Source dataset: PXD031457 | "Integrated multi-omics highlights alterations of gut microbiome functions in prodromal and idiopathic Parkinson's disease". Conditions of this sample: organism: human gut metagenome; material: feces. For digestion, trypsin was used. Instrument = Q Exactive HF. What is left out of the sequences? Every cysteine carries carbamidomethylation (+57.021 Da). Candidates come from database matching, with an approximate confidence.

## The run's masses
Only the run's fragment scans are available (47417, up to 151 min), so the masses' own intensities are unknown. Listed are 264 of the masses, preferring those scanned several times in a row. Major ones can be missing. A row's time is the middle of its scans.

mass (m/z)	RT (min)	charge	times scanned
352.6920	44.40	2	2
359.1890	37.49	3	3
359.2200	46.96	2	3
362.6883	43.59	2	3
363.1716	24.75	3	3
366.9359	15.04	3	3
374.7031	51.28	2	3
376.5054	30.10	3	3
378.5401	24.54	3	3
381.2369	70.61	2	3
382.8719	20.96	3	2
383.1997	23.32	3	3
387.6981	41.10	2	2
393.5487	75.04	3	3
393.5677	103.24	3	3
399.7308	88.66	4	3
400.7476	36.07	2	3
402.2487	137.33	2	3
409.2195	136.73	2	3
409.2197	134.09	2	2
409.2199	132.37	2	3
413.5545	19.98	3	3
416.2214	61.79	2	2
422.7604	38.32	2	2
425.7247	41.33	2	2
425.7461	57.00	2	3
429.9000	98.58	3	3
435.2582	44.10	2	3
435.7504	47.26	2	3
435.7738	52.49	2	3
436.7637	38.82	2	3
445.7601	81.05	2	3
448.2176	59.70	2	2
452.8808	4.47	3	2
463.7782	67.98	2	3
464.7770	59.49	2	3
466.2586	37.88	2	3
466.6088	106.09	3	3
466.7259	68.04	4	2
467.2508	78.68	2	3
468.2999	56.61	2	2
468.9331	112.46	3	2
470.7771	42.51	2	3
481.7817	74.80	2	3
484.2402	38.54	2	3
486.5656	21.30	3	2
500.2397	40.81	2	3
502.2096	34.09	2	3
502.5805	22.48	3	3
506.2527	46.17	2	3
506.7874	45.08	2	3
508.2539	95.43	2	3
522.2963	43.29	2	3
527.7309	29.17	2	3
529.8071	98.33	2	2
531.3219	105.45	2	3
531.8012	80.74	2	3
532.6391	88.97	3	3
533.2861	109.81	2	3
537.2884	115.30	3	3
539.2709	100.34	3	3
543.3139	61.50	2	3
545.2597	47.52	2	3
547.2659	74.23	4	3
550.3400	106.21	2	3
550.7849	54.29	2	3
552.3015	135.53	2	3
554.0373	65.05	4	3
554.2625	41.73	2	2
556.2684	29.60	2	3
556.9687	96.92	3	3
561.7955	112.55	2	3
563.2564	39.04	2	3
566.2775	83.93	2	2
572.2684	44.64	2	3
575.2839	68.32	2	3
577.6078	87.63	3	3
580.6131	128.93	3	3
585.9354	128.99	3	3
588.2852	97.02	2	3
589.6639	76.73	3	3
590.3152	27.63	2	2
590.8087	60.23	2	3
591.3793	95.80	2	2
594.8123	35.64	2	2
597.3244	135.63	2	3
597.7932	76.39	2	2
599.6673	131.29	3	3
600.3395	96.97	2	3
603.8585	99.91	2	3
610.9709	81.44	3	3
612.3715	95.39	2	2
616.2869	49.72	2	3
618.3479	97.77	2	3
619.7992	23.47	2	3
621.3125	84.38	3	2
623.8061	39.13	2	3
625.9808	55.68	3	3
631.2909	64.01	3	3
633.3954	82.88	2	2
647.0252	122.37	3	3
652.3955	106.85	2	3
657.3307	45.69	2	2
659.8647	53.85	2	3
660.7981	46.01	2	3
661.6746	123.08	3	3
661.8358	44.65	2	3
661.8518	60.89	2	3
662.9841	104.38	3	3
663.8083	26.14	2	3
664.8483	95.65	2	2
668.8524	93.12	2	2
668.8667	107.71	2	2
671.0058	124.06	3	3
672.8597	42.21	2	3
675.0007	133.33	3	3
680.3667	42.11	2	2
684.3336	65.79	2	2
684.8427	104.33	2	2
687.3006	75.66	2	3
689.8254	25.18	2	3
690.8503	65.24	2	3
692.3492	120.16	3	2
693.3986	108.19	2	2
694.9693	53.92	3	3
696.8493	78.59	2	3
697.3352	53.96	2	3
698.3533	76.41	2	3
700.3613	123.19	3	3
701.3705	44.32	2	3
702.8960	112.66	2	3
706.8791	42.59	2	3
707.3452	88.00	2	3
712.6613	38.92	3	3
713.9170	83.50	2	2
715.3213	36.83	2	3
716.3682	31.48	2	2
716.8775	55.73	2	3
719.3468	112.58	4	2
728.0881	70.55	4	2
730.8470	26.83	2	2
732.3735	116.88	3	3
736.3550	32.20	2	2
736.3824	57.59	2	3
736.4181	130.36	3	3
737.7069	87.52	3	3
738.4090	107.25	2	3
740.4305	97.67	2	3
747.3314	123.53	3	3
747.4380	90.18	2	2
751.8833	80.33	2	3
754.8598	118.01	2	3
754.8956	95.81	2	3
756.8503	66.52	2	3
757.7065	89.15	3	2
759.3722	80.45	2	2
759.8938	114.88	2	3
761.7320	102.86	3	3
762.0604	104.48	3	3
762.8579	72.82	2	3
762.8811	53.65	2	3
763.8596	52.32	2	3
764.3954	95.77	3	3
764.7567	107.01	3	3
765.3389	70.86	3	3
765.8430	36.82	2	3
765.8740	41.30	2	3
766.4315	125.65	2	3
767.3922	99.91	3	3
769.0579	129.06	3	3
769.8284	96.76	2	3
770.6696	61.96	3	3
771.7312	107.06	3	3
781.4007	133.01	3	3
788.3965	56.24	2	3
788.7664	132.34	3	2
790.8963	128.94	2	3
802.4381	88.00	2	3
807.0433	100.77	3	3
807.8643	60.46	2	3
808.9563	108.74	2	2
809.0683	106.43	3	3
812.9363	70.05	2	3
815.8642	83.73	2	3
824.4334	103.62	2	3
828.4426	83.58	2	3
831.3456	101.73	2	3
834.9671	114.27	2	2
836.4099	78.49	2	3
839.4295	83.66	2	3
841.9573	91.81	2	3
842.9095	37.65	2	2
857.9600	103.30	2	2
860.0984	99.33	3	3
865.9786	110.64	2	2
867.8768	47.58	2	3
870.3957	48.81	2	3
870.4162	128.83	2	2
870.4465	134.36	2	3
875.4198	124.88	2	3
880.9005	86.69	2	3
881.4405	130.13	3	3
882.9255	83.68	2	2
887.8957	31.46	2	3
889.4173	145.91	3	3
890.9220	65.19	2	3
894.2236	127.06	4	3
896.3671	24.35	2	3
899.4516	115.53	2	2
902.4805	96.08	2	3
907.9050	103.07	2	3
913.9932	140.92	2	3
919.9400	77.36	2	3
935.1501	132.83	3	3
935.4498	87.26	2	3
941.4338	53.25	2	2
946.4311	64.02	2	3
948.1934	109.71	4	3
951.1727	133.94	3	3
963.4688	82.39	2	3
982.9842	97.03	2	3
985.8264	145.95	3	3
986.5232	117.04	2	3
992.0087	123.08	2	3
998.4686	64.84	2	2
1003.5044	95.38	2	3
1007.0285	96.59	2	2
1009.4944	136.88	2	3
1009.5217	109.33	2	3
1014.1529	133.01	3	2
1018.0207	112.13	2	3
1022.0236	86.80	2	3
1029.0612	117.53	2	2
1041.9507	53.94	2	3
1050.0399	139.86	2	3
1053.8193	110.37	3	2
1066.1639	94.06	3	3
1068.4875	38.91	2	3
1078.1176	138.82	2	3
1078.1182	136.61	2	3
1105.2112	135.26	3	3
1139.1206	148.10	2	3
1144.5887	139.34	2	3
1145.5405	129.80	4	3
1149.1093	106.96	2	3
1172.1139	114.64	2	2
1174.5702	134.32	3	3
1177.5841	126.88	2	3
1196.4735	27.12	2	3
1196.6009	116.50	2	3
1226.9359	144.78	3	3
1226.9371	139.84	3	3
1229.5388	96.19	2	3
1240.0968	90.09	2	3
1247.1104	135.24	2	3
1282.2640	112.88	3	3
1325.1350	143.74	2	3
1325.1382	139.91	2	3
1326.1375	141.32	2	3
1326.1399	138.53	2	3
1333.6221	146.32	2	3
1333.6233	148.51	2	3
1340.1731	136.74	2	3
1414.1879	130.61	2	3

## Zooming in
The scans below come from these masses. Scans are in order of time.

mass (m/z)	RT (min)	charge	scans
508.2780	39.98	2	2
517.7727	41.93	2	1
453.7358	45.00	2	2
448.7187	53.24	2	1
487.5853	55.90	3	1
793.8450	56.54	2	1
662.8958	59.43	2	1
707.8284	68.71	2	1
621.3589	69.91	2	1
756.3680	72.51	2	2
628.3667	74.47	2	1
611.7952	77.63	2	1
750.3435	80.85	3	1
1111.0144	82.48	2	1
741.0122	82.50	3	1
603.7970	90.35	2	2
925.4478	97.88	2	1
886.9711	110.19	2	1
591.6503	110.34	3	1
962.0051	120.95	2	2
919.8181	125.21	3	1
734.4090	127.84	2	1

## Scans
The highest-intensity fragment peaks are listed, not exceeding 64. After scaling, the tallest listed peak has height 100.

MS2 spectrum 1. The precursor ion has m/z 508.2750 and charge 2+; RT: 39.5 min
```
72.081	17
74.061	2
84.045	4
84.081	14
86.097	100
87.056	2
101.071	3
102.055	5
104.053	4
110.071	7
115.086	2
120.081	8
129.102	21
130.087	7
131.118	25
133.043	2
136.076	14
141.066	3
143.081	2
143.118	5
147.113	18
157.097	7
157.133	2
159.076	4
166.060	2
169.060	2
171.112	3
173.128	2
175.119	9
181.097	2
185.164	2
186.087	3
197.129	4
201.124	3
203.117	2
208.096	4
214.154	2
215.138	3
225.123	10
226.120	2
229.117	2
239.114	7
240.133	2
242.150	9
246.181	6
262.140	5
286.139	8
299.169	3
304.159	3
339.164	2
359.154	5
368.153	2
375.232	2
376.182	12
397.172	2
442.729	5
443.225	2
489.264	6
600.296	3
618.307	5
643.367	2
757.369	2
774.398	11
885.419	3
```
Assignments:
- y(1), 147.113
- y(2), 262.140
- y(3), 376.182
- y(4), 489.264
- y(5), 618.307
- y(7), 774.398
- b(2), 242.150
- b(3), 299.169
- y(1)-H2O, 129.102
- y(1)-NH3, 130.087
- y(3)-NH3, 359.154
- y(5)-H2O, 600.296
- y(7)-NH3, 757.369
- y(8)-H2O^2, 442.729
- b(2)-NH3, 225.123
- a(2), 214.154
- internal-GV, 157.097
- internal-QG, 186.087
- internal-VE-CO, 201.124
- internal-VE, 229.117
- internal-GVE, 286.139
- immonium V, 72.081
- immonium E-H2O, 84.045
- immonium K-NH3, 84.081
- immonium L/I, 86.097
- immonium N, 87.056
- immonium Q, 101.071
- immonium E, 102.055
Plausible peptides:
1) LQGVEINDK - 0.99

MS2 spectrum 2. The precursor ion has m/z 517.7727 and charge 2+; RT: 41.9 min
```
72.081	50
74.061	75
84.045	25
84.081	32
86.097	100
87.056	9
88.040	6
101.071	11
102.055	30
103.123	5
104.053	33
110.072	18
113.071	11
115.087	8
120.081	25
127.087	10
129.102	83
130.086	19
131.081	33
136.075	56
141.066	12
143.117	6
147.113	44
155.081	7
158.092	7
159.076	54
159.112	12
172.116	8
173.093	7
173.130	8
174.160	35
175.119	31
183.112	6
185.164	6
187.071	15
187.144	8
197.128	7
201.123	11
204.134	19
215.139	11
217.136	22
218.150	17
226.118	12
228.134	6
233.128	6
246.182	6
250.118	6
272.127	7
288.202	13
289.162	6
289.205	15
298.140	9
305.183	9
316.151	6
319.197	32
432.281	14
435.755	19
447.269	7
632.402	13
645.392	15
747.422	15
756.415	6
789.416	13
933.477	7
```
Assignments:
- y(1), 147.113
- y(2), 218.150
- y(3), 319.197
- y(4), 432.281
- y(6), 632.402
- y(7), 747.422
- y(9), 933.477
- b(2), 159.076
- y(1)-H2O, 129.102
- y(1)-NH3, 130.086
- y(2)-NH3, 201.123
- b(2)-H2O, 141.066
- a(1), 74.061
- a(2), 131.081
- internal-DSL-H2O, 298.140
- internal-DSL, 316.151
- immonium E-H2O, 84.045
- immonium K-NH3, 84.081
- immonium L/I, 86.097
- immonium D, 88.040
- immonium E, 102.055
Plausible peptides:
1) TGEDSLLTAK - 0.99

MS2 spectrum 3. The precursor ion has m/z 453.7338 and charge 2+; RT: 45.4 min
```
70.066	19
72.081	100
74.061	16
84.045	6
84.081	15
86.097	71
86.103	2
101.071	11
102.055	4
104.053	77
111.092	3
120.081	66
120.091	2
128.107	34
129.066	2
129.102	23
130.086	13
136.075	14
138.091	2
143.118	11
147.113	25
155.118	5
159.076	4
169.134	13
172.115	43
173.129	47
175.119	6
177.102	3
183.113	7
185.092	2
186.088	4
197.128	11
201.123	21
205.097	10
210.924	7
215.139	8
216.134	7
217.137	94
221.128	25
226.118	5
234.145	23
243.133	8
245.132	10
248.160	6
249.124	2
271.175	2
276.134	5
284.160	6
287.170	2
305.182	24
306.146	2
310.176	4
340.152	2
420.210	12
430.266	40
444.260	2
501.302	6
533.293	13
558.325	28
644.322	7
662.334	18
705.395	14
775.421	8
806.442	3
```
Assignments:
- y(1), 147.113
- y(2), 248.160
- y(3), 305.182
- y(4), 420.210
- y(5), 533.293
- y(6), 662.334
- y(7), 775.421
- b(2), 245.132
- y(1)-H2O, 129.102
- y(1)-NH3, 130.086
- y(3)-H2O, 287.170
- y(6)-H2O, 644.322
- a(2), 217.137
- immonium T, 74.061
- immonium E-H2O, 84.045
- immonium K-NH3, 84.081
- immonium L/I, 86.097
- immonium E, 102.055
- immonium M, 104.053
Plausible peptides:
1) MLELDGTK - 0.99

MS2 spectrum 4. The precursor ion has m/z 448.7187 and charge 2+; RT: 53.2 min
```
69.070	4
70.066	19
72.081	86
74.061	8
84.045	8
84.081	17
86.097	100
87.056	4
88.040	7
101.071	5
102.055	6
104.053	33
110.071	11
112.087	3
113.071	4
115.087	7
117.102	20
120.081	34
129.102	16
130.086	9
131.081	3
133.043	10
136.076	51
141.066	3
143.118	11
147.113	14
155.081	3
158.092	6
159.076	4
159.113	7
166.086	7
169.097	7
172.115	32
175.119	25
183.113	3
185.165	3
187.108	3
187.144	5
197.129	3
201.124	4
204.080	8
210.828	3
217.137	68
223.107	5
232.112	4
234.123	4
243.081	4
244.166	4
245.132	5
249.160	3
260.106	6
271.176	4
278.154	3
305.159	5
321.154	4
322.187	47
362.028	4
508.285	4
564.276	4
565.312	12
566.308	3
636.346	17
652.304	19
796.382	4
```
Assignments:
- y(1), 175.119
- y(2), 322.187
- y(6), 652.304
- b(2), 245.132
- y(1)-NH3, 158.092
- y(2)-NH3, 305.159
- a(2), 217.137
- internal-SA-CO, 131.081
- internal-SA-H2O, 141.066
- internal-SA, 159.076
- internal-IS-H2O, 183.113
- internal-IS, 201.124
- immonium L/I, 86.097
- immonium D, 88.040
- immonium M, 104.053
- immonium R-NH3, 112.087
- immonium F, 120.081
Plausible peptides:
1) MISAGDFR - 0.75

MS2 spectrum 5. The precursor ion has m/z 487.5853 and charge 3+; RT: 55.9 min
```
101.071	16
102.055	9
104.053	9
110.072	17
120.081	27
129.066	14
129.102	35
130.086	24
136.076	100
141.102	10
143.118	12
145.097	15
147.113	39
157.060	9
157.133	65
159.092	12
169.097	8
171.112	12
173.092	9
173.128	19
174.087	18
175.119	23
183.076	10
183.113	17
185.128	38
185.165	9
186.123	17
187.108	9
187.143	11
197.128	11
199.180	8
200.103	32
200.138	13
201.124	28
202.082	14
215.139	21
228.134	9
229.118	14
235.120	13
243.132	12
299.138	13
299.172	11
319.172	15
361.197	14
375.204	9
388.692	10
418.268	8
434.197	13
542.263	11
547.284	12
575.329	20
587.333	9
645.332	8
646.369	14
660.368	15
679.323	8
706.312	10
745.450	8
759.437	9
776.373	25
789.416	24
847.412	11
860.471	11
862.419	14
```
Assignments:
- y(1), 147.113
- y(4), 542.263
- y(5), 679.323
- y(6), 776.373
- y(6)^2, 388.692
- y(7), 847.412
- b(2), 202.082
- y(1)-H2O, 129.102
- y(1)-NH3, 130.086
- a(2), 174.087
- internal-AQV, 299.172
- immonium Q, 101.071
- immonium M, 104.053
- immonium H, 110.072
- immonium Y, 136.076
Plausible peptides:
1) NSIAQVAPHYTMK with an M+1 precursor - 0.99

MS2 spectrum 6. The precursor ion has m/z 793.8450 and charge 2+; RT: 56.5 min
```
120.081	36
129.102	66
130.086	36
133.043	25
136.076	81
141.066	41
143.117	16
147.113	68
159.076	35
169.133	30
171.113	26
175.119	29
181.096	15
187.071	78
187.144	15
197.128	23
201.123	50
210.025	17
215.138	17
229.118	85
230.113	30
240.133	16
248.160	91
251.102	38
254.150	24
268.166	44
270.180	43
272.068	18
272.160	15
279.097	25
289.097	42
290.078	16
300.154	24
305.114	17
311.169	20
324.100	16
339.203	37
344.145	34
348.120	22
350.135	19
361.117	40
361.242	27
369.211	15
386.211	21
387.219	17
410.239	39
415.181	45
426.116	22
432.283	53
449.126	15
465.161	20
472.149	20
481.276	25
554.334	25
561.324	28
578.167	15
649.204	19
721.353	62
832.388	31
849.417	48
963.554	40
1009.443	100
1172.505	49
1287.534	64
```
Assignments:
- y(1), 147.113
- y(2), 248.160
- y(3), 361.242
- y(4), 432.283
- y(5), 561.324
- y(6), 721.353
- y(7), 849.417
- y(8), 1009.443
- y(9), 1172.505
- y(10), 1287.534
- b(2), 187.071
- b(3), 300.154
- b(4), 415.181
- y(1)-H2O, 129.102
- y(1)-NH3, 130.086
- y(7)-NH3, 832.388
- a(2), 159.076
- a(3), 272.160
- internal-LT-CO, 187.144
- internal-LT-H2O, 197.128
- internal-DI-CO, 201.123
- internal-LT, 215.138
- internal-DI, 229.118
- internal-DY-CO, 251.102
- internal-CE-H2O, 272.068
- internal-DY, 279.097
- internal-CQ, 289.097
- internal-CE, 290.078
- internal-YC, 324.100
- internal-DID, 344.145
- internal-CEA, 361.117
- internal-CQC, 449.126
- internal-CQCE, 578.167
- immonium C(cam), 133.043
- immonium Y, 136.076
Plausible peptides:
1) ADIDYCQCEALTK - 0.99

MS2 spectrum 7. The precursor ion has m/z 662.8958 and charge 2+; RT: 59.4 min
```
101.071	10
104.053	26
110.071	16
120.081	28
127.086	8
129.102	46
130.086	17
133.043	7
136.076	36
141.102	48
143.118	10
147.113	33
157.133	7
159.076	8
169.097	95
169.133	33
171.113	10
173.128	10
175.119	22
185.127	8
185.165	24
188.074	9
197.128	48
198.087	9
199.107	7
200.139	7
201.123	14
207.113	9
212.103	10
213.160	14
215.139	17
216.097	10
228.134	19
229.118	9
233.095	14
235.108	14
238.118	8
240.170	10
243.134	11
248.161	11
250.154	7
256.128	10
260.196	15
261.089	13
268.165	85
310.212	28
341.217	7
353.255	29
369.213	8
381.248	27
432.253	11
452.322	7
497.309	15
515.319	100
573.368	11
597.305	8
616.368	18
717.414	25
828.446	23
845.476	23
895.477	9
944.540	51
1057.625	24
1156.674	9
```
Assignments:
- y(1), 147.113
- y(2), 248.161
- y(6), 717.414
- y(8), 944.540
- y(9), 1057.625
- b(2), 268.165
- b(3), 381.248
- y(1)-H2O, 129.102
- y(1)-NH3, 130.086
- b(2)-H2O, 250.154
- a(1), 143.118
- a(2), 240.170
- a(3), 353.255
- internal-ILN, 341.217
Plausible peptides:
1) K[Acetyl]PILNIENLTK - 0.60

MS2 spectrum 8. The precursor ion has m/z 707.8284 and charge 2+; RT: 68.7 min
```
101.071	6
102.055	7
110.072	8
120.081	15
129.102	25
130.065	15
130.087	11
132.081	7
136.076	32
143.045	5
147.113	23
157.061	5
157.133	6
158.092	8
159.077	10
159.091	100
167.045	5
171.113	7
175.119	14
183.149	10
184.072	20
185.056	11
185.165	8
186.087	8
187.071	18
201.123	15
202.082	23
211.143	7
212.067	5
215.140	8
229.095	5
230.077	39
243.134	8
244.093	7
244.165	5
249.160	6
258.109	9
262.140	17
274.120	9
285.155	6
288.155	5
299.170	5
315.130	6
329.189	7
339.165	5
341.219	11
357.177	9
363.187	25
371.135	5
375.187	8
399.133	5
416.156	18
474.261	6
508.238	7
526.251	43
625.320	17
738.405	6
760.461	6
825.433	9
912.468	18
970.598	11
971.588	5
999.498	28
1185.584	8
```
Assignments:
- y(1), 147.113
- y(2), 262.140
- y(3), 363.187
- y(4), 526.251
- y(5), 625.320
- y(6), 738.405
- y(7), 825.433
- y(8), 912.468
- y(9), 999.498
- y(10), 1185.584
- b(2), 230.077
- b(3), 416.156
- y(1)-H2O, 129.102
- y(1)-NH3, 130.087
- y(4)-H2O, 508.238
- b(2)-H2O, 212.067
- b(3)-NH3, 399.133
- a(2), 202.082
- internal-SL, 201.123
- internal-WS, 274.120
- internal-SSL, 288.155
- internal-SSSL, 375.187
- immonium Y, 136.076
- immonium W, 159.091
Plausible peptides:
1) NDWSSSLVYTDK - 0.99
Likely co-fragmented peptide: DAAGEPIIGASVSVK (2+, m/z 707.38): b(2) 187.071, b(3) 258.109, b(4) 315.130, y(8) 760.461, y(10) 970.598

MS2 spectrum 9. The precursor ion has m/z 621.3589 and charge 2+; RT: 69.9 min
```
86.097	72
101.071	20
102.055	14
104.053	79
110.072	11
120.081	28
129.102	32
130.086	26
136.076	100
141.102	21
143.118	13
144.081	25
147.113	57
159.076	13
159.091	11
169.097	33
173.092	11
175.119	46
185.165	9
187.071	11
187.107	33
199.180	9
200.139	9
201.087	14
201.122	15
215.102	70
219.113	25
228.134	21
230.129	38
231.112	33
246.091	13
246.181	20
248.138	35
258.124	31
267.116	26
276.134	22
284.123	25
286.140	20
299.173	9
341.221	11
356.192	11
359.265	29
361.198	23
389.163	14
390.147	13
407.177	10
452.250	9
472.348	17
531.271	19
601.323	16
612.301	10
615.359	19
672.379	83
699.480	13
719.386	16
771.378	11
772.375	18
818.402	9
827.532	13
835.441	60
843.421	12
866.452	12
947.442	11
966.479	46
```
Assignments:
- y(1), 147.113
- y(2), 246.181
- y(3), 359.265
- y(4), 472.348
- y(6), 699.480
- y(7), 827.532
- b(2), 215.102
- b(3), 286.140
- y(1)-H2O, 129.102
- y(1)-NH3, 130.086
- a(2), 187.107
- internal-QNL, 356.192
- immonium L/I, 86.097
- immonium Q, 101.071
- immonium E, 102.055
Plausible peptides:
1) VDAEQNLILVK - 0.99

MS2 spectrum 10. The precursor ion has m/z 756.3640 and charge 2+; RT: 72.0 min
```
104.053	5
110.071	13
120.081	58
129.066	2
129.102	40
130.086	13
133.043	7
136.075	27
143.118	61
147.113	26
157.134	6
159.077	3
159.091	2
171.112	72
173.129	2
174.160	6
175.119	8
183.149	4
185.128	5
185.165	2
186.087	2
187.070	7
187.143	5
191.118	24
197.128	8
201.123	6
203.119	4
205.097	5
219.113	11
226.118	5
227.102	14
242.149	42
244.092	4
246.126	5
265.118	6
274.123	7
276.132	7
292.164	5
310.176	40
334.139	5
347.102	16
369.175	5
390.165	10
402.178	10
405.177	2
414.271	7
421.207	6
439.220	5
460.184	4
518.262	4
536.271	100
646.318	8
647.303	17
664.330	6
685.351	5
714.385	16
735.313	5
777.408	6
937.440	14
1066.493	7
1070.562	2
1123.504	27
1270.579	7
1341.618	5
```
Assignments:
- y(1), 147.113
- y(2), 310.176
- y(3), 439.220
- y(4), 536.271
- y(5), 664.330
- y(6), 777.408
- y(7), 937.440
- y(8), 1066.493
- y(9), 1123.504
- y(10), 1270.579
- y(11), 1341.618
- b(2), 171.112
- b(3), 242.149
- b(7), 735.313
- y(1)-H2O, 129.102
- y(1)-NH3, 130.086
- y(2)-H2O, 292.164
- y(3)-H2O, 421.207
- y(4)-H2O, 518.262
- y(5)-H2O, 646.318
- y(5)-NH3, 647.303
- a(2), 143.118
- internal-GE-CO, 159.077
- internal-GE, 187.070
- internal-AF-CO, 191.118
- internal-FG, 205.097
- internal-AF, 219.113
- internal-QP, 226.118
- internal-PE, 227.102
- internal-CL-CO, 246.126
- internal-CL, 274.123
- internal-AFG, 276.132
- internal-FGE, 334.139
- internal-GEC, 347.102
- internal-PEY, 390.165
- internal-CLQ, 402.178
- internal-AFGE, 405.177
- internal-GECL, 460.184
- immonium F, 120.081
- immonium C(cam), 133.043
- immonium Y, 136.075
Plausible peptides:
1) AVAFGECLQPEYK - 0.99

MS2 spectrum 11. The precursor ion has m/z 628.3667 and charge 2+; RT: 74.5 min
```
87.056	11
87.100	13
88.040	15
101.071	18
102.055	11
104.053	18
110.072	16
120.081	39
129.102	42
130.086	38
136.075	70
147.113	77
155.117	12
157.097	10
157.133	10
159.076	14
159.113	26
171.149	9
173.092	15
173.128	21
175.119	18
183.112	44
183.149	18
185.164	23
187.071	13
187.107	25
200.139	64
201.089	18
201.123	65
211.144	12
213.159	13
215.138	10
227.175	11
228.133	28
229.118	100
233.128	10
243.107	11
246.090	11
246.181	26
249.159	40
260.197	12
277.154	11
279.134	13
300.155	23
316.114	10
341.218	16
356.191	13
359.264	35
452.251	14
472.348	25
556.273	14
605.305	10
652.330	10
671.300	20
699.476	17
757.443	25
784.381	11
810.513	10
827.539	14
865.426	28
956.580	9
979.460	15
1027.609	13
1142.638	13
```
Assignments: no ion series assigned
Plausible peptides: no peptide assigned

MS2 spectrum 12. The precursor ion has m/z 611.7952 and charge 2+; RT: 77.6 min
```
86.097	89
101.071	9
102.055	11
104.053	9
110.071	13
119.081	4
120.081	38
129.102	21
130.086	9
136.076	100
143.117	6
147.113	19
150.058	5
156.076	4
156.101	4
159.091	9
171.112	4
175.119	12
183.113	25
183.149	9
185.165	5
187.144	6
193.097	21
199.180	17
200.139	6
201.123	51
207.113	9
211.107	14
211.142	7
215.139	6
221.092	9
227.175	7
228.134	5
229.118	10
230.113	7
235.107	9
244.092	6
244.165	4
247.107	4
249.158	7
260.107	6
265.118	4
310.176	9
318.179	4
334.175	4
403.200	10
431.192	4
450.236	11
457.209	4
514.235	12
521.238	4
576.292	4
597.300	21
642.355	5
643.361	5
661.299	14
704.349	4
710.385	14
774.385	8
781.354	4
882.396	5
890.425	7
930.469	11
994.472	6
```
Assignments:
- y(1), 147.113
- y(2), 310.176
- y(3), 457.209
- y(4), 514.235
- y(5), 661.299
- y(6), 774.385
- y(8), 994.472
- b(2), 229.118
- y(1)-H2O, 129.102
- y(1)-NH3, 130.086
- y(4)-CH4SO, 450.236
- y(5)-CH4SO, 597.300
- y(6)-CH4SO, 710.385
- y(8)-CH4SO, 930.469
- b(2)-H2O, 211.107
- b(4)-H2O, 431.192
- a(1), 102.055
- a(2), 201.123
- internal-GY-CO, 193.097
- internal-GY, 221.092
- internal-LFG, 318.179
- internal-GYL, 334.175
- immonium L/I, 86.097
- immonium M, 104.053
- immonium F, 120.081
- immonium Y, 136.076
Plausible peptides:
1) EVGYLFGM[Oxidation]YK - 0.99

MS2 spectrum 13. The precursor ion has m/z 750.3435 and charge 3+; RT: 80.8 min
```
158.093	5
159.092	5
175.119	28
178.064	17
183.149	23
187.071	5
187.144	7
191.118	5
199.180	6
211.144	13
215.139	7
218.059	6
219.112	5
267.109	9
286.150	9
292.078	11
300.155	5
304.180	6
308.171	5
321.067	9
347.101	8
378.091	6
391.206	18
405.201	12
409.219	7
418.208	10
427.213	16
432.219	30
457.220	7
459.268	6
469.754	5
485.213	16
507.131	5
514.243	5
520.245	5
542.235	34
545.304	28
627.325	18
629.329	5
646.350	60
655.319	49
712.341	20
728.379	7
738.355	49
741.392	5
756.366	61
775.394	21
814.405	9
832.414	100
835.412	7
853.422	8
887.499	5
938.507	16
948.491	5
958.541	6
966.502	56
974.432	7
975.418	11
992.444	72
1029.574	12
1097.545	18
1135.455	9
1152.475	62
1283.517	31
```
Assignments:
- y(1), 175.119
- y(3), 432.219
- y(4), 545.304
- y(5), 646.350
- y(6), 775.394
- y(7), 832.414
- y(8), 992.444
- y(9), 1152.475
- y(10), 1283.517
- b(2), 219.112
- b(4), 485.213
- b(5), 542.235
- b(6), 655.319
- b(7), 756.366
- b(8), 853.422
- b(8)^2, 427.213
- b(9), 966.502
- b(10), 1097.545
- y(1)-NH3, 158.093
- y(2)-NH3, 286.150
- y(5)-NH3, 629.329
- y(7)-H2O, 814.405
- y(8)-H2O, 974.432
- y(8)-NH3, 975.418
- y(9)-NH3, 1135.455
- b(7)-H2O, 738.355
- b(8)-H2O, 835.412
- b(8)-H2O^2, 418.208
- b(9)-H2O, 948.491
- a(2), 191.118
- a(4), 457.220
- a(5), 514.243
- a(6), 627.325
- a(9), 938.507
- internal-PI-CO, 183.149
- internal-GE, 187.071
- internal-IT-CO, 187.144
- internal-PI, 211.144
- internal-IT, 215.139
- internal-CG, 218.059
- internal-EH, 267.109
- internal-MC, 292.078
- internal-HGI, 308.171
- internal-CC, 321.067
- internal-CGE, 347.101
- internal-CCG, 378.091
- internal-HGIT, 409.219
- internal-CCGE, 507.131
Plausible peptides:
1) AFEHGITPIMCCGETLT[Formyl]QR - 0.90

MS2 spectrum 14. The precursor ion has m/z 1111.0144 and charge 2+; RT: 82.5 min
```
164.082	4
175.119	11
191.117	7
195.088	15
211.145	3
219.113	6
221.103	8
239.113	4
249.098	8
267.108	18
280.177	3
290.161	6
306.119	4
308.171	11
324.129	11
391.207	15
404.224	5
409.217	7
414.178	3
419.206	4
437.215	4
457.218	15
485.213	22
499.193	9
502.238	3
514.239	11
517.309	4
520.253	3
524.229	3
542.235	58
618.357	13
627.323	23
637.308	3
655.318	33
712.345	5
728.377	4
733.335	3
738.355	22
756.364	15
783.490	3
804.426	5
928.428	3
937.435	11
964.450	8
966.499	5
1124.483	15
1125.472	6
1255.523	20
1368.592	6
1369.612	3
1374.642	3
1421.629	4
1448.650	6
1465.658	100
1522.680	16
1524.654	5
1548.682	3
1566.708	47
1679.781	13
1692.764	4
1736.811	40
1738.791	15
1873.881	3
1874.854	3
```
Relative to scan 13, the neutral mass is about 27.99 Da lighter. The peaks in common include that scan's b(2), b(4), b(5), b(6), b(7), b(9) and y(1). Moved by the same mass: that scan's y(3) to 404.224, y(4) to 517.309, y(5) to 618.357, y(7) to 804.426, y(8) to 964.450.
Assignments:
- y(1), 175.119
- y(3), 404.224
- y(4), 517.309
- y(5), 618.357
- y(7), 804.426
- y(8), 964.450
- y(9), 1124.483
- y(10), 1255.523
- y(11), 1368.592
- y(12), 1465.658
- y(12)^2, 733.335
- y(13), 1566.708
- y(14), 1679.781
- y(15), 1736.811
- y(16), 1873.881
- y(16)^2, 937.435
- b(2), 219.113
- b(4), 485.213
- b(5), 542.235
- b(6), 655.318
- b(7), 756.364
- b(9), 966.499
- y(13)-H2O, 1548.682
- y(16)-H2O^2, 928.428
- b(5)-H2O, 524.229
- b(6)-H2O, 637.308
- b(7)-H2O, 738.355
- a(2), 191.117
- a(4), 457.218
- a(5), 514.239
- a(6), 627.323
- a(7), 728.377
- internal-HG, 195.088
- internal-PI, 211.145
- internal-EH-CO, 239.113
- internal-EH-H2O, 249.098
- internal-EH, 267.108
- internal-EHG-H2O, 306.119
- internal-HGI, 308.171
- internal-EHG, 324.129
- internal-HGIT, 409.217
- internal-FEH, 414.178
- internal-EHGI, 437.215
Plausible peptides:
1) AFEHGITPIMCCGETLTQR - 0.99

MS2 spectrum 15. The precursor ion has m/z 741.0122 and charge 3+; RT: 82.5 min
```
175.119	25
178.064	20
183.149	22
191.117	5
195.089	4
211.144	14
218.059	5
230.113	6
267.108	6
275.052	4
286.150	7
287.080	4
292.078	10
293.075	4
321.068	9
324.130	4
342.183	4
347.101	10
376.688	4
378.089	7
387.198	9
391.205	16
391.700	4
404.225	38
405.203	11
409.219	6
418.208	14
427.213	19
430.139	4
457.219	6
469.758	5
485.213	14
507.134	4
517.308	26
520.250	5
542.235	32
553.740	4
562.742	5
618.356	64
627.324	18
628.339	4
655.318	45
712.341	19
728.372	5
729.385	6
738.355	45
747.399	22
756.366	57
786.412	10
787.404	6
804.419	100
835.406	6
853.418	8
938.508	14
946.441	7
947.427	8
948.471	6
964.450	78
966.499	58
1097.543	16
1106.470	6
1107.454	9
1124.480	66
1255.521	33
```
Same neutral mass as scan 14, at another charge and at about the same time. Recurring here: scan 14's y(1), y(3), y(4), y(5), y(7), y(8), y(9) and y(10).
Assignments:
- y(1), 175.119
- y(3), 404.225
- y(4), 517.308
- y(5), 618.356
- y(6), 747.399
- y(7), 804.419
- y(8), 964.450
- y(9), 1124.480
- y(9)^2, 562.742
- y(10), 1255.521
- b(4), 485.213
- b(5), 542.235
- b(6), 655.318
- b(7), 756.366
- b(8), 853.418
- b(8)^2, 427.213
- b(9), 966.499
- b(10), 1097.543
- y(2)-NH3, 286.150
- y(3)-NH3, 387.198
- y(6)-H2O, 729.385
- y(7)-H2O, 786.412
- y(8)-H2O, 946.441
- y(8)-NH3, 947.427
- y(9)-H2O, 1106.470
- y(9)-NH3, 1107.454
- y(9)-H2O^2, 553.740
- b(7)-H2O, 738.355
- b(8)-H2O, 835.406
- b(8)-H2O^2, 418.208
- a(2), 191.117
- a(4), 457.219
- a(6), 627.324
- a(7), 728.372
- a(9), 938.508
- internal-PI-CO, 183.149
- internal-HG, 195.089
- internal-PI, 211.144
- internal-CG, 218.059
- internal-TQ, 230.113
- internal-EH, 267.108
- internal-MC, 292.078
- internal-CC-CO, 293.075
- internal-CC, 321.068
- internal-EHG, 324.130
- internal-PIM, 342.183
- internal-CGE, 347.101
- internal-CCG, 378.089
- internal-HGIT, 409.219
- internal-CCGE, 507.134
Plausible peptides:
1) AFEHGITPIMCCGETLTQR - 0.99

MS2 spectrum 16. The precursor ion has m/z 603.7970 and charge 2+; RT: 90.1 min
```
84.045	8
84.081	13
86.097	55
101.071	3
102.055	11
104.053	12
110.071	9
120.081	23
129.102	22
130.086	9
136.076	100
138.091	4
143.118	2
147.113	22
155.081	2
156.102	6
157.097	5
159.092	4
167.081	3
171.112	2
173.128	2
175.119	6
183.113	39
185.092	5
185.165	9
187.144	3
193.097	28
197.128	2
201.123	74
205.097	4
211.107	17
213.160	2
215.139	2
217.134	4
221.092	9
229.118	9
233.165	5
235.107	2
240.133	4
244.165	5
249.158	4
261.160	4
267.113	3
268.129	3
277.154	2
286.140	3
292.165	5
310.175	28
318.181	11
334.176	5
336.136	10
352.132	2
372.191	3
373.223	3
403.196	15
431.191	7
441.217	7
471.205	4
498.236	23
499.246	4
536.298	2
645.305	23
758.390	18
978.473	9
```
Relative to scan 12, this peptide measures about 16.00 Da lighter. Shared peaks include scan 12's b(2), y(1) and y(2). Shifted by that mass: that scan's y(3) to 441.217, y(4) to 498.236, y(5) to 645.305, y(6) to 758.390, y(8) to 978.473.
Assignments:
- y(1), 147.113
- y(2), 310.175
- y(3), 441.217
- y(4), 498.236
- y(5), 645.305
- y(6), 758.390
- y(8), 978.473
- b(2), 229.118
- b(3), 286.140
- y(1)-H2O, 129.102
- y(1)-NH3, 130.086
- y(2)-H2O, 292.165
- b(2)-H2O, 211.107
- b(3)-H2O, 268.129
- b(4)-H2O, 431.191
- a(1), 102.055
- a(2), 201.123
- internal-VG, 157.097
- internal-GY-CO, 193.097
- internal-FG, 205.097
- internal-GY, 221.092
- internal-LF-CO, 233.165
- internal-YL-CO, 249.158
- internal-LF, 261.160
- internal-YL, 277.154
- internal-LFG, 318.181
- internal-GYL, 334.176
- internal-FGM, 336.136
- internal-GMY, 352.132
- immonium E-H2O, 84.045
- immonium K-NH3, 84.081
- immonium L/I, 86.097
- immonium M, 104.053
- immonium F, 120.081
- immonium Y, 136.076
Plausible peptides:
1) EVGYLFGMYK - 0.99

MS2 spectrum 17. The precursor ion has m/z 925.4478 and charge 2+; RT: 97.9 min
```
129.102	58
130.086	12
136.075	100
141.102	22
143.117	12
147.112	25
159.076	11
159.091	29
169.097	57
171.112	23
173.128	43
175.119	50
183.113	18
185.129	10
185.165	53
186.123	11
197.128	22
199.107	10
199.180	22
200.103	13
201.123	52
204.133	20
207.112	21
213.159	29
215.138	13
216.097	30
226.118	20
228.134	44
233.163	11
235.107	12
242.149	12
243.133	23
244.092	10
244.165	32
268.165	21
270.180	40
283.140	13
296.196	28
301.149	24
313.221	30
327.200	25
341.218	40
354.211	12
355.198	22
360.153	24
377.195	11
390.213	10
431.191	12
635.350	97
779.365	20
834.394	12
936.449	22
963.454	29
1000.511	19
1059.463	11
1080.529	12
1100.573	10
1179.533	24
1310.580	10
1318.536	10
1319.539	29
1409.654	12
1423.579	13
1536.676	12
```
Assignments:
- y(1), 175.119
- y(3), 377.195
- y(9), 963.454
- y(11), 1179.533
- y(13), 1423.579
- y(14), 1536.676
- b(2), 201.123
- b(2)-H2O, 183.113
- b(3)-H2O, 296.196
- a(2), 173.128
Plausible peptides:
1) LSILDETDSGLDVDAMR - 0.90

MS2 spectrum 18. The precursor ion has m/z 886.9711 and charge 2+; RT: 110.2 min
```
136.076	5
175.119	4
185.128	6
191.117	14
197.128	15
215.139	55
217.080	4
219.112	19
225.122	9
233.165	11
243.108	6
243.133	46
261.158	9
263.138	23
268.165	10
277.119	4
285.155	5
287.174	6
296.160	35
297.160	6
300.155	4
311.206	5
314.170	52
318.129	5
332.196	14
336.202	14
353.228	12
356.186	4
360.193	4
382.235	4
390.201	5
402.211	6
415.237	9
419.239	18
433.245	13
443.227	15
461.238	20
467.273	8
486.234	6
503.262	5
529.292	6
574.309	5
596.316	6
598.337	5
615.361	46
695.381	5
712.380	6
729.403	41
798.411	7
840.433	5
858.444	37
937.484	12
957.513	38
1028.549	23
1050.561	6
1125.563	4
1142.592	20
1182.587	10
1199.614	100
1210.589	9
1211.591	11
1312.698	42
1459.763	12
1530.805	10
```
Assignments:
- y(2), 263.138
- y(3), 419.239
- y(5), 615.361
- y(6), 729.403
- y(7), 858.444
- y(8), 957.513
- y(9), 1028.549
- y(10), 1142.592
- y(11), 1199.614
- y(12), 1312.698
- y(13), 1459.763
- y(14), 1530.805
- b(2), 243.133
- b(3), 314.170
- b(4), 461.238
- y(3)-NH3, 402.211
- y(5)-NH3, 598.337
- y(6)-NH3, 712.380
- y(7)-H2O, 840.433
- y(10)-NH3, 1125.563
- y(11)-NH3, 1182.587
- b(2)-H2O, 225.122
- b(3)-H2O, 296.160
- b(4)-H2O, 443.227
- b(8)-H2O, 798.411
- a(2), 215.139
- a(4), 433.245
- internal-IA, 185.128
- internal-AF-CO, 191.117
- internal-PV, 197.128
- internal-AF, 219.112
- internal-FL-CO, 233.165
- internal-GNA, 243.108
- internal-FL, 261.158
- internal-LGN, 285.155
- internal-AVE, 300.155
- internal-IAF, 332.196
- internal-PVR, 353.228
- internal-NPVR, 467.273
Plausible peptides:
1) EIAFLGNAVENPVRPF - 0.99

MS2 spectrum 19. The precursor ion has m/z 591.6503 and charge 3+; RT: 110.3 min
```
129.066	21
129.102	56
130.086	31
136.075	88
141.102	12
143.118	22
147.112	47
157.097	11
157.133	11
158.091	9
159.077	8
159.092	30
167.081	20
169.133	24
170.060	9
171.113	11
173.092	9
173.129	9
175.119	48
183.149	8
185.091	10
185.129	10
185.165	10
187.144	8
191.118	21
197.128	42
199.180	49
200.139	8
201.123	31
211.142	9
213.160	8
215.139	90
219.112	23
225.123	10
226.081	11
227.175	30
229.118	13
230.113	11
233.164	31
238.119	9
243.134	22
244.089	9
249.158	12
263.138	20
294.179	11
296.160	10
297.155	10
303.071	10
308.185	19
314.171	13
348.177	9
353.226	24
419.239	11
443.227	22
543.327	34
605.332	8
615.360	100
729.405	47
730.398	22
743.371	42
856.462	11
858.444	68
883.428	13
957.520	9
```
The same neutral mass as scan 18, in a different charge state and at about the same time. The peaks in common include scan 18's b(2), b(3), y(2), y(3), y(5), y(6), y(7) and y(8).
Assignments:
- y(2), 263.138
- y(3), 419.239
- y(5), 615.360
- y(5)^2, 308.185
- y(6), 729.405
- y(7), 858.444
- y(8), 957.520
- y(13)^2, 730.398
- b(2), 243.134
- b(3), 314.171
- b(2)-H2O, 225.123
- b(3)-H2O, 296.160
- b(4)-H2O, 443.227
- a(2), 215.139
Plausible peptides:
1) EIAFLGNAVENPVRPF - 0.99

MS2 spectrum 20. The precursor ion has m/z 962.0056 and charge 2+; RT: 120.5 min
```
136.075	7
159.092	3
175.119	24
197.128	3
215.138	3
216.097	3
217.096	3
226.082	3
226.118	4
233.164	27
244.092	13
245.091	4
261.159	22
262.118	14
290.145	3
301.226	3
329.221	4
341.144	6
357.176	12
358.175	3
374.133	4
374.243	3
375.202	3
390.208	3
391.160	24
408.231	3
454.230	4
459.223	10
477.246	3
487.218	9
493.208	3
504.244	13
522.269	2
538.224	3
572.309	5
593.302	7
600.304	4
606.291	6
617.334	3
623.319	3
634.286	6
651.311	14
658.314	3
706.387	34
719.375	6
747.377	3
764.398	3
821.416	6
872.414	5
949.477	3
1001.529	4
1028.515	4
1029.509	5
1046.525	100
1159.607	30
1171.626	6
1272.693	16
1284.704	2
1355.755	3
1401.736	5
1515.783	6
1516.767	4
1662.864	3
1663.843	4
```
Assignments:
- y(1), 175.119
- y(2), 290.145
- y(5), 593.302
- y(6), 706.387
- y(7), 821.416
- y(8), 949.477
- y(9), 1046.525
- y(10), 1159.607
- y(11), 1272.693
- y(12), 1401.736
- y(13), 1515.783
- y(14), 1662.864
- b(2), 261.159
- b(3), 408.231
- b(4), 522.269
- b(5), 651.311
- b(6), 764.398
- y(9)-H2O, 1028.515
- y(9)-NH3, 1029.509
- b(5)-NH3, 634.286
- b(6)-NH3, 747.377
- b(13)-H2O, 1516.767
- a(2), 233.164
- a(5), 623.319
- internal-NE-CO, 216.097
- internal-NE-H2O, 226.082
- internal-PQ, 226.118
- internal-NE, 244.092
- internal-FN, 262.118
- internal-PQD, 341.144
- internal-NEI, 357.176
- internal-LFN, 375.202
- internal-FNE, 391.160
- internal-LPQD, 454.230
- internal-LFNE, 504.244
- internal-PQDLGF, 658.314
Plausible peptides:
1) FLFNEILPQDLGFVDR - 0.99

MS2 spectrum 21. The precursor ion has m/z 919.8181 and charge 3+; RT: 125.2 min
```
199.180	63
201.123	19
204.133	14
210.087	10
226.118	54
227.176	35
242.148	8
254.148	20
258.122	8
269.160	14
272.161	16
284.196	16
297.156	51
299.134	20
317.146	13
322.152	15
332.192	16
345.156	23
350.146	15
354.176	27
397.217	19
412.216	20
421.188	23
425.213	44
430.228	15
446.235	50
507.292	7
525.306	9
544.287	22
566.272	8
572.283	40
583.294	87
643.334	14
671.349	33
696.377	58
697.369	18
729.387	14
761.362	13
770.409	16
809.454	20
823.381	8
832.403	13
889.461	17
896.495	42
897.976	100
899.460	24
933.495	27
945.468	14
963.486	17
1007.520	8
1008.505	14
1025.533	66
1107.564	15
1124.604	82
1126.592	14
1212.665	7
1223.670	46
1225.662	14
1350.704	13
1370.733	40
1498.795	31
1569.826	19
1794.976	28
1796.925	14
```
Assignments:
- y(2), 204.133
- y(3), 332.192
- y(4), 446.235
- y(5), 583.294
- y(6), 696.377
- y(7), 809.454
- y(8), 896.495
- y(9), 1025.533
- y(10), 1124.604
- y(11), 1223.670
- y(12), 1370.733
- y(14), 1498.795
- y(15), 1569.826
- y(18)^2, 897.976
- y(19)^2, 933.495
- b(2), 227.176
- b(3), 284.196
- b(7), 729.387
- b(9), 963.486
- y(5)-NH3, 566.272
- y(9)-H2O, 1007.520
- y(9)-NH3, 1008.505
- y(10)-NH3, 1107.564
- y(18)-NH3^2, 889.461
- b(6)-H2O, 525.306
- b(9)-H2O, 945.468
- a(2), 199.180
- internal-SI, 201.123
- internal-APG, 226.118
- internal-LGT-H2O, 254.148
- internal-AW, 258.122
- internal-LGT, 272.161
- internal-APGA, 297.156
- internal-GTSA, 317.146
- internal-WY-CO, 322.152
- internal-SAW, 345.156
- internal-WY, 350.146
- internal-PGAAG, 354.176
- internal-AWY, 421.188
- internal-PGAAGA, 425.213
Plausible peptides:
1) LLGTSAWYAPGAAGAFVVESIIHNQGK - 0.99

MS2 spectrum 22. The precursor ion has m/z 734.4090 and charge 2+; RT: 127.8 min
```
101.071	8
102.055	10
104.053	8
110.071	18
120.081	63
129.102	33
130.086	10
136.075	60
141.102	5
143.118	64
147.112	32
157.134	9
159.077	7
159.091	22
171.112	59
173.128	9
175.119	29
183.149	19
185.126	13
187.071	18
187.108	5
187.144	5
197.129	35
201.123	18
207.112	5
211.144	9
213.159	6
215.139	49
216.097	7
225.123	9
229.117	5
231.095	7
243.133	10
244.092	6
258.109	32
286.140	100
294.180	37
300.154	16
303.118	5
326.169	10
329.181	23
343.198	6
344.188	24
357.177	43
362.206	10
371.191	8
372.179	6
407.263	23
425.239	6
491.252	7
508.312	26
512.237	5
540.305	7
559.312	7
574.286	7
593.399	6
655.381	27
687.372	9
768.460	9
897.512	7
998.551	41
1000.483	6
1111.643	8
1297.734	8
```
Assignments:
- y(1), 147.112
- y(2), 294.180
- y(3), 407.263
- y(4), 508.312
- y(5), 655.381
- y(6), 768.460
- y(7), 897.512
- y(8), 998.551
- y(9), 1111.643
- b(2), 171.112
- b(3), 286.140
- b(4), 357.177
- y(1)-H2O, 129.102
- y(1)-NH3, 130.086
- a(2), 143.118
- a(4), 329.181
- internal-AI-CO, 157.134
- internal-AD-CO, 159.077
- internal-AI, 185.126
- internal-AD, 187.071
- internal-IT-CO, 187.144
- internal-IT-H2O, 197.129
- internal-IT, 215.139
- internal-EI-H2O, 225.123
- internal-TE, 231.095
- internal-EI, 243.133
- internal-ADA, 258.109
- internal-DAI, 300.154
- internal-IFT, 362.206
- internal-ADAI, 371.191
- internal-TEIF, 491.252
- immonium E, 102.055
- immonium F, 120.081
Plausible peptides:
1) VADAITEIFTLFK - 0.99

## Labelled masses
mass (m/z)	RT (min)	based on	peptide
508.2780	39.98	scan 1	LQGVEINDK
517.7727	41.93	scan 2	TGEDSLLTAK
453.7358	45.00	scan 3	MLELDGTK
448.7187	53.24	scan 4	MISAGDFR (uncertain)
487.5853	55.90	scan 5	NSIAQVAPHYTMK with an M+1 precursor
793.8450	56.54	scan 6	ADIDYCQCEALTK
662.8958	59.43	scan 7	K[Acetyl]PILNIENLTK (uncertain)
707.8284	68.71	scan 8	NDWSSSLVYTDK
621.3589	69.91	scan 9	VDAEQNLILVK
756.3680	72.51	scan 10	AVAFGECLQPEYK
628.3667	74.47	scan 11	unassigned
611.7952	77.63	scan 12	EVGYLFGM[Oxidation]YK
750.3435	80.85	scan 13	AFEHGITPIMCCGETLT[Formyl]QR
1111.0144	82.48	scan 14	AFEHGITPIMCCGETLTQR
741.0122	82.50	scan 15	AFEHGITPIMCCGETLTQR
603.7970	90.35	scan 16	EVGYLFGMYK
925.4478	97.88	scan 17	LSILDETDSGLDVDAMR
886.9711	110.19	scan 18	EIAFLGNAVENPVRPF
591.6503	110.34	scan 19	EIAFLGNAVENPVRPF
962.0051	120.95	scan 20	FLFNEILPQDLGFVDR
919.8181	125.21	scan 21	LLGTSAWYAPGAAGAFVVESIIHNQGK
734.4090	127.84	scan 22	VADAITEIFTLFK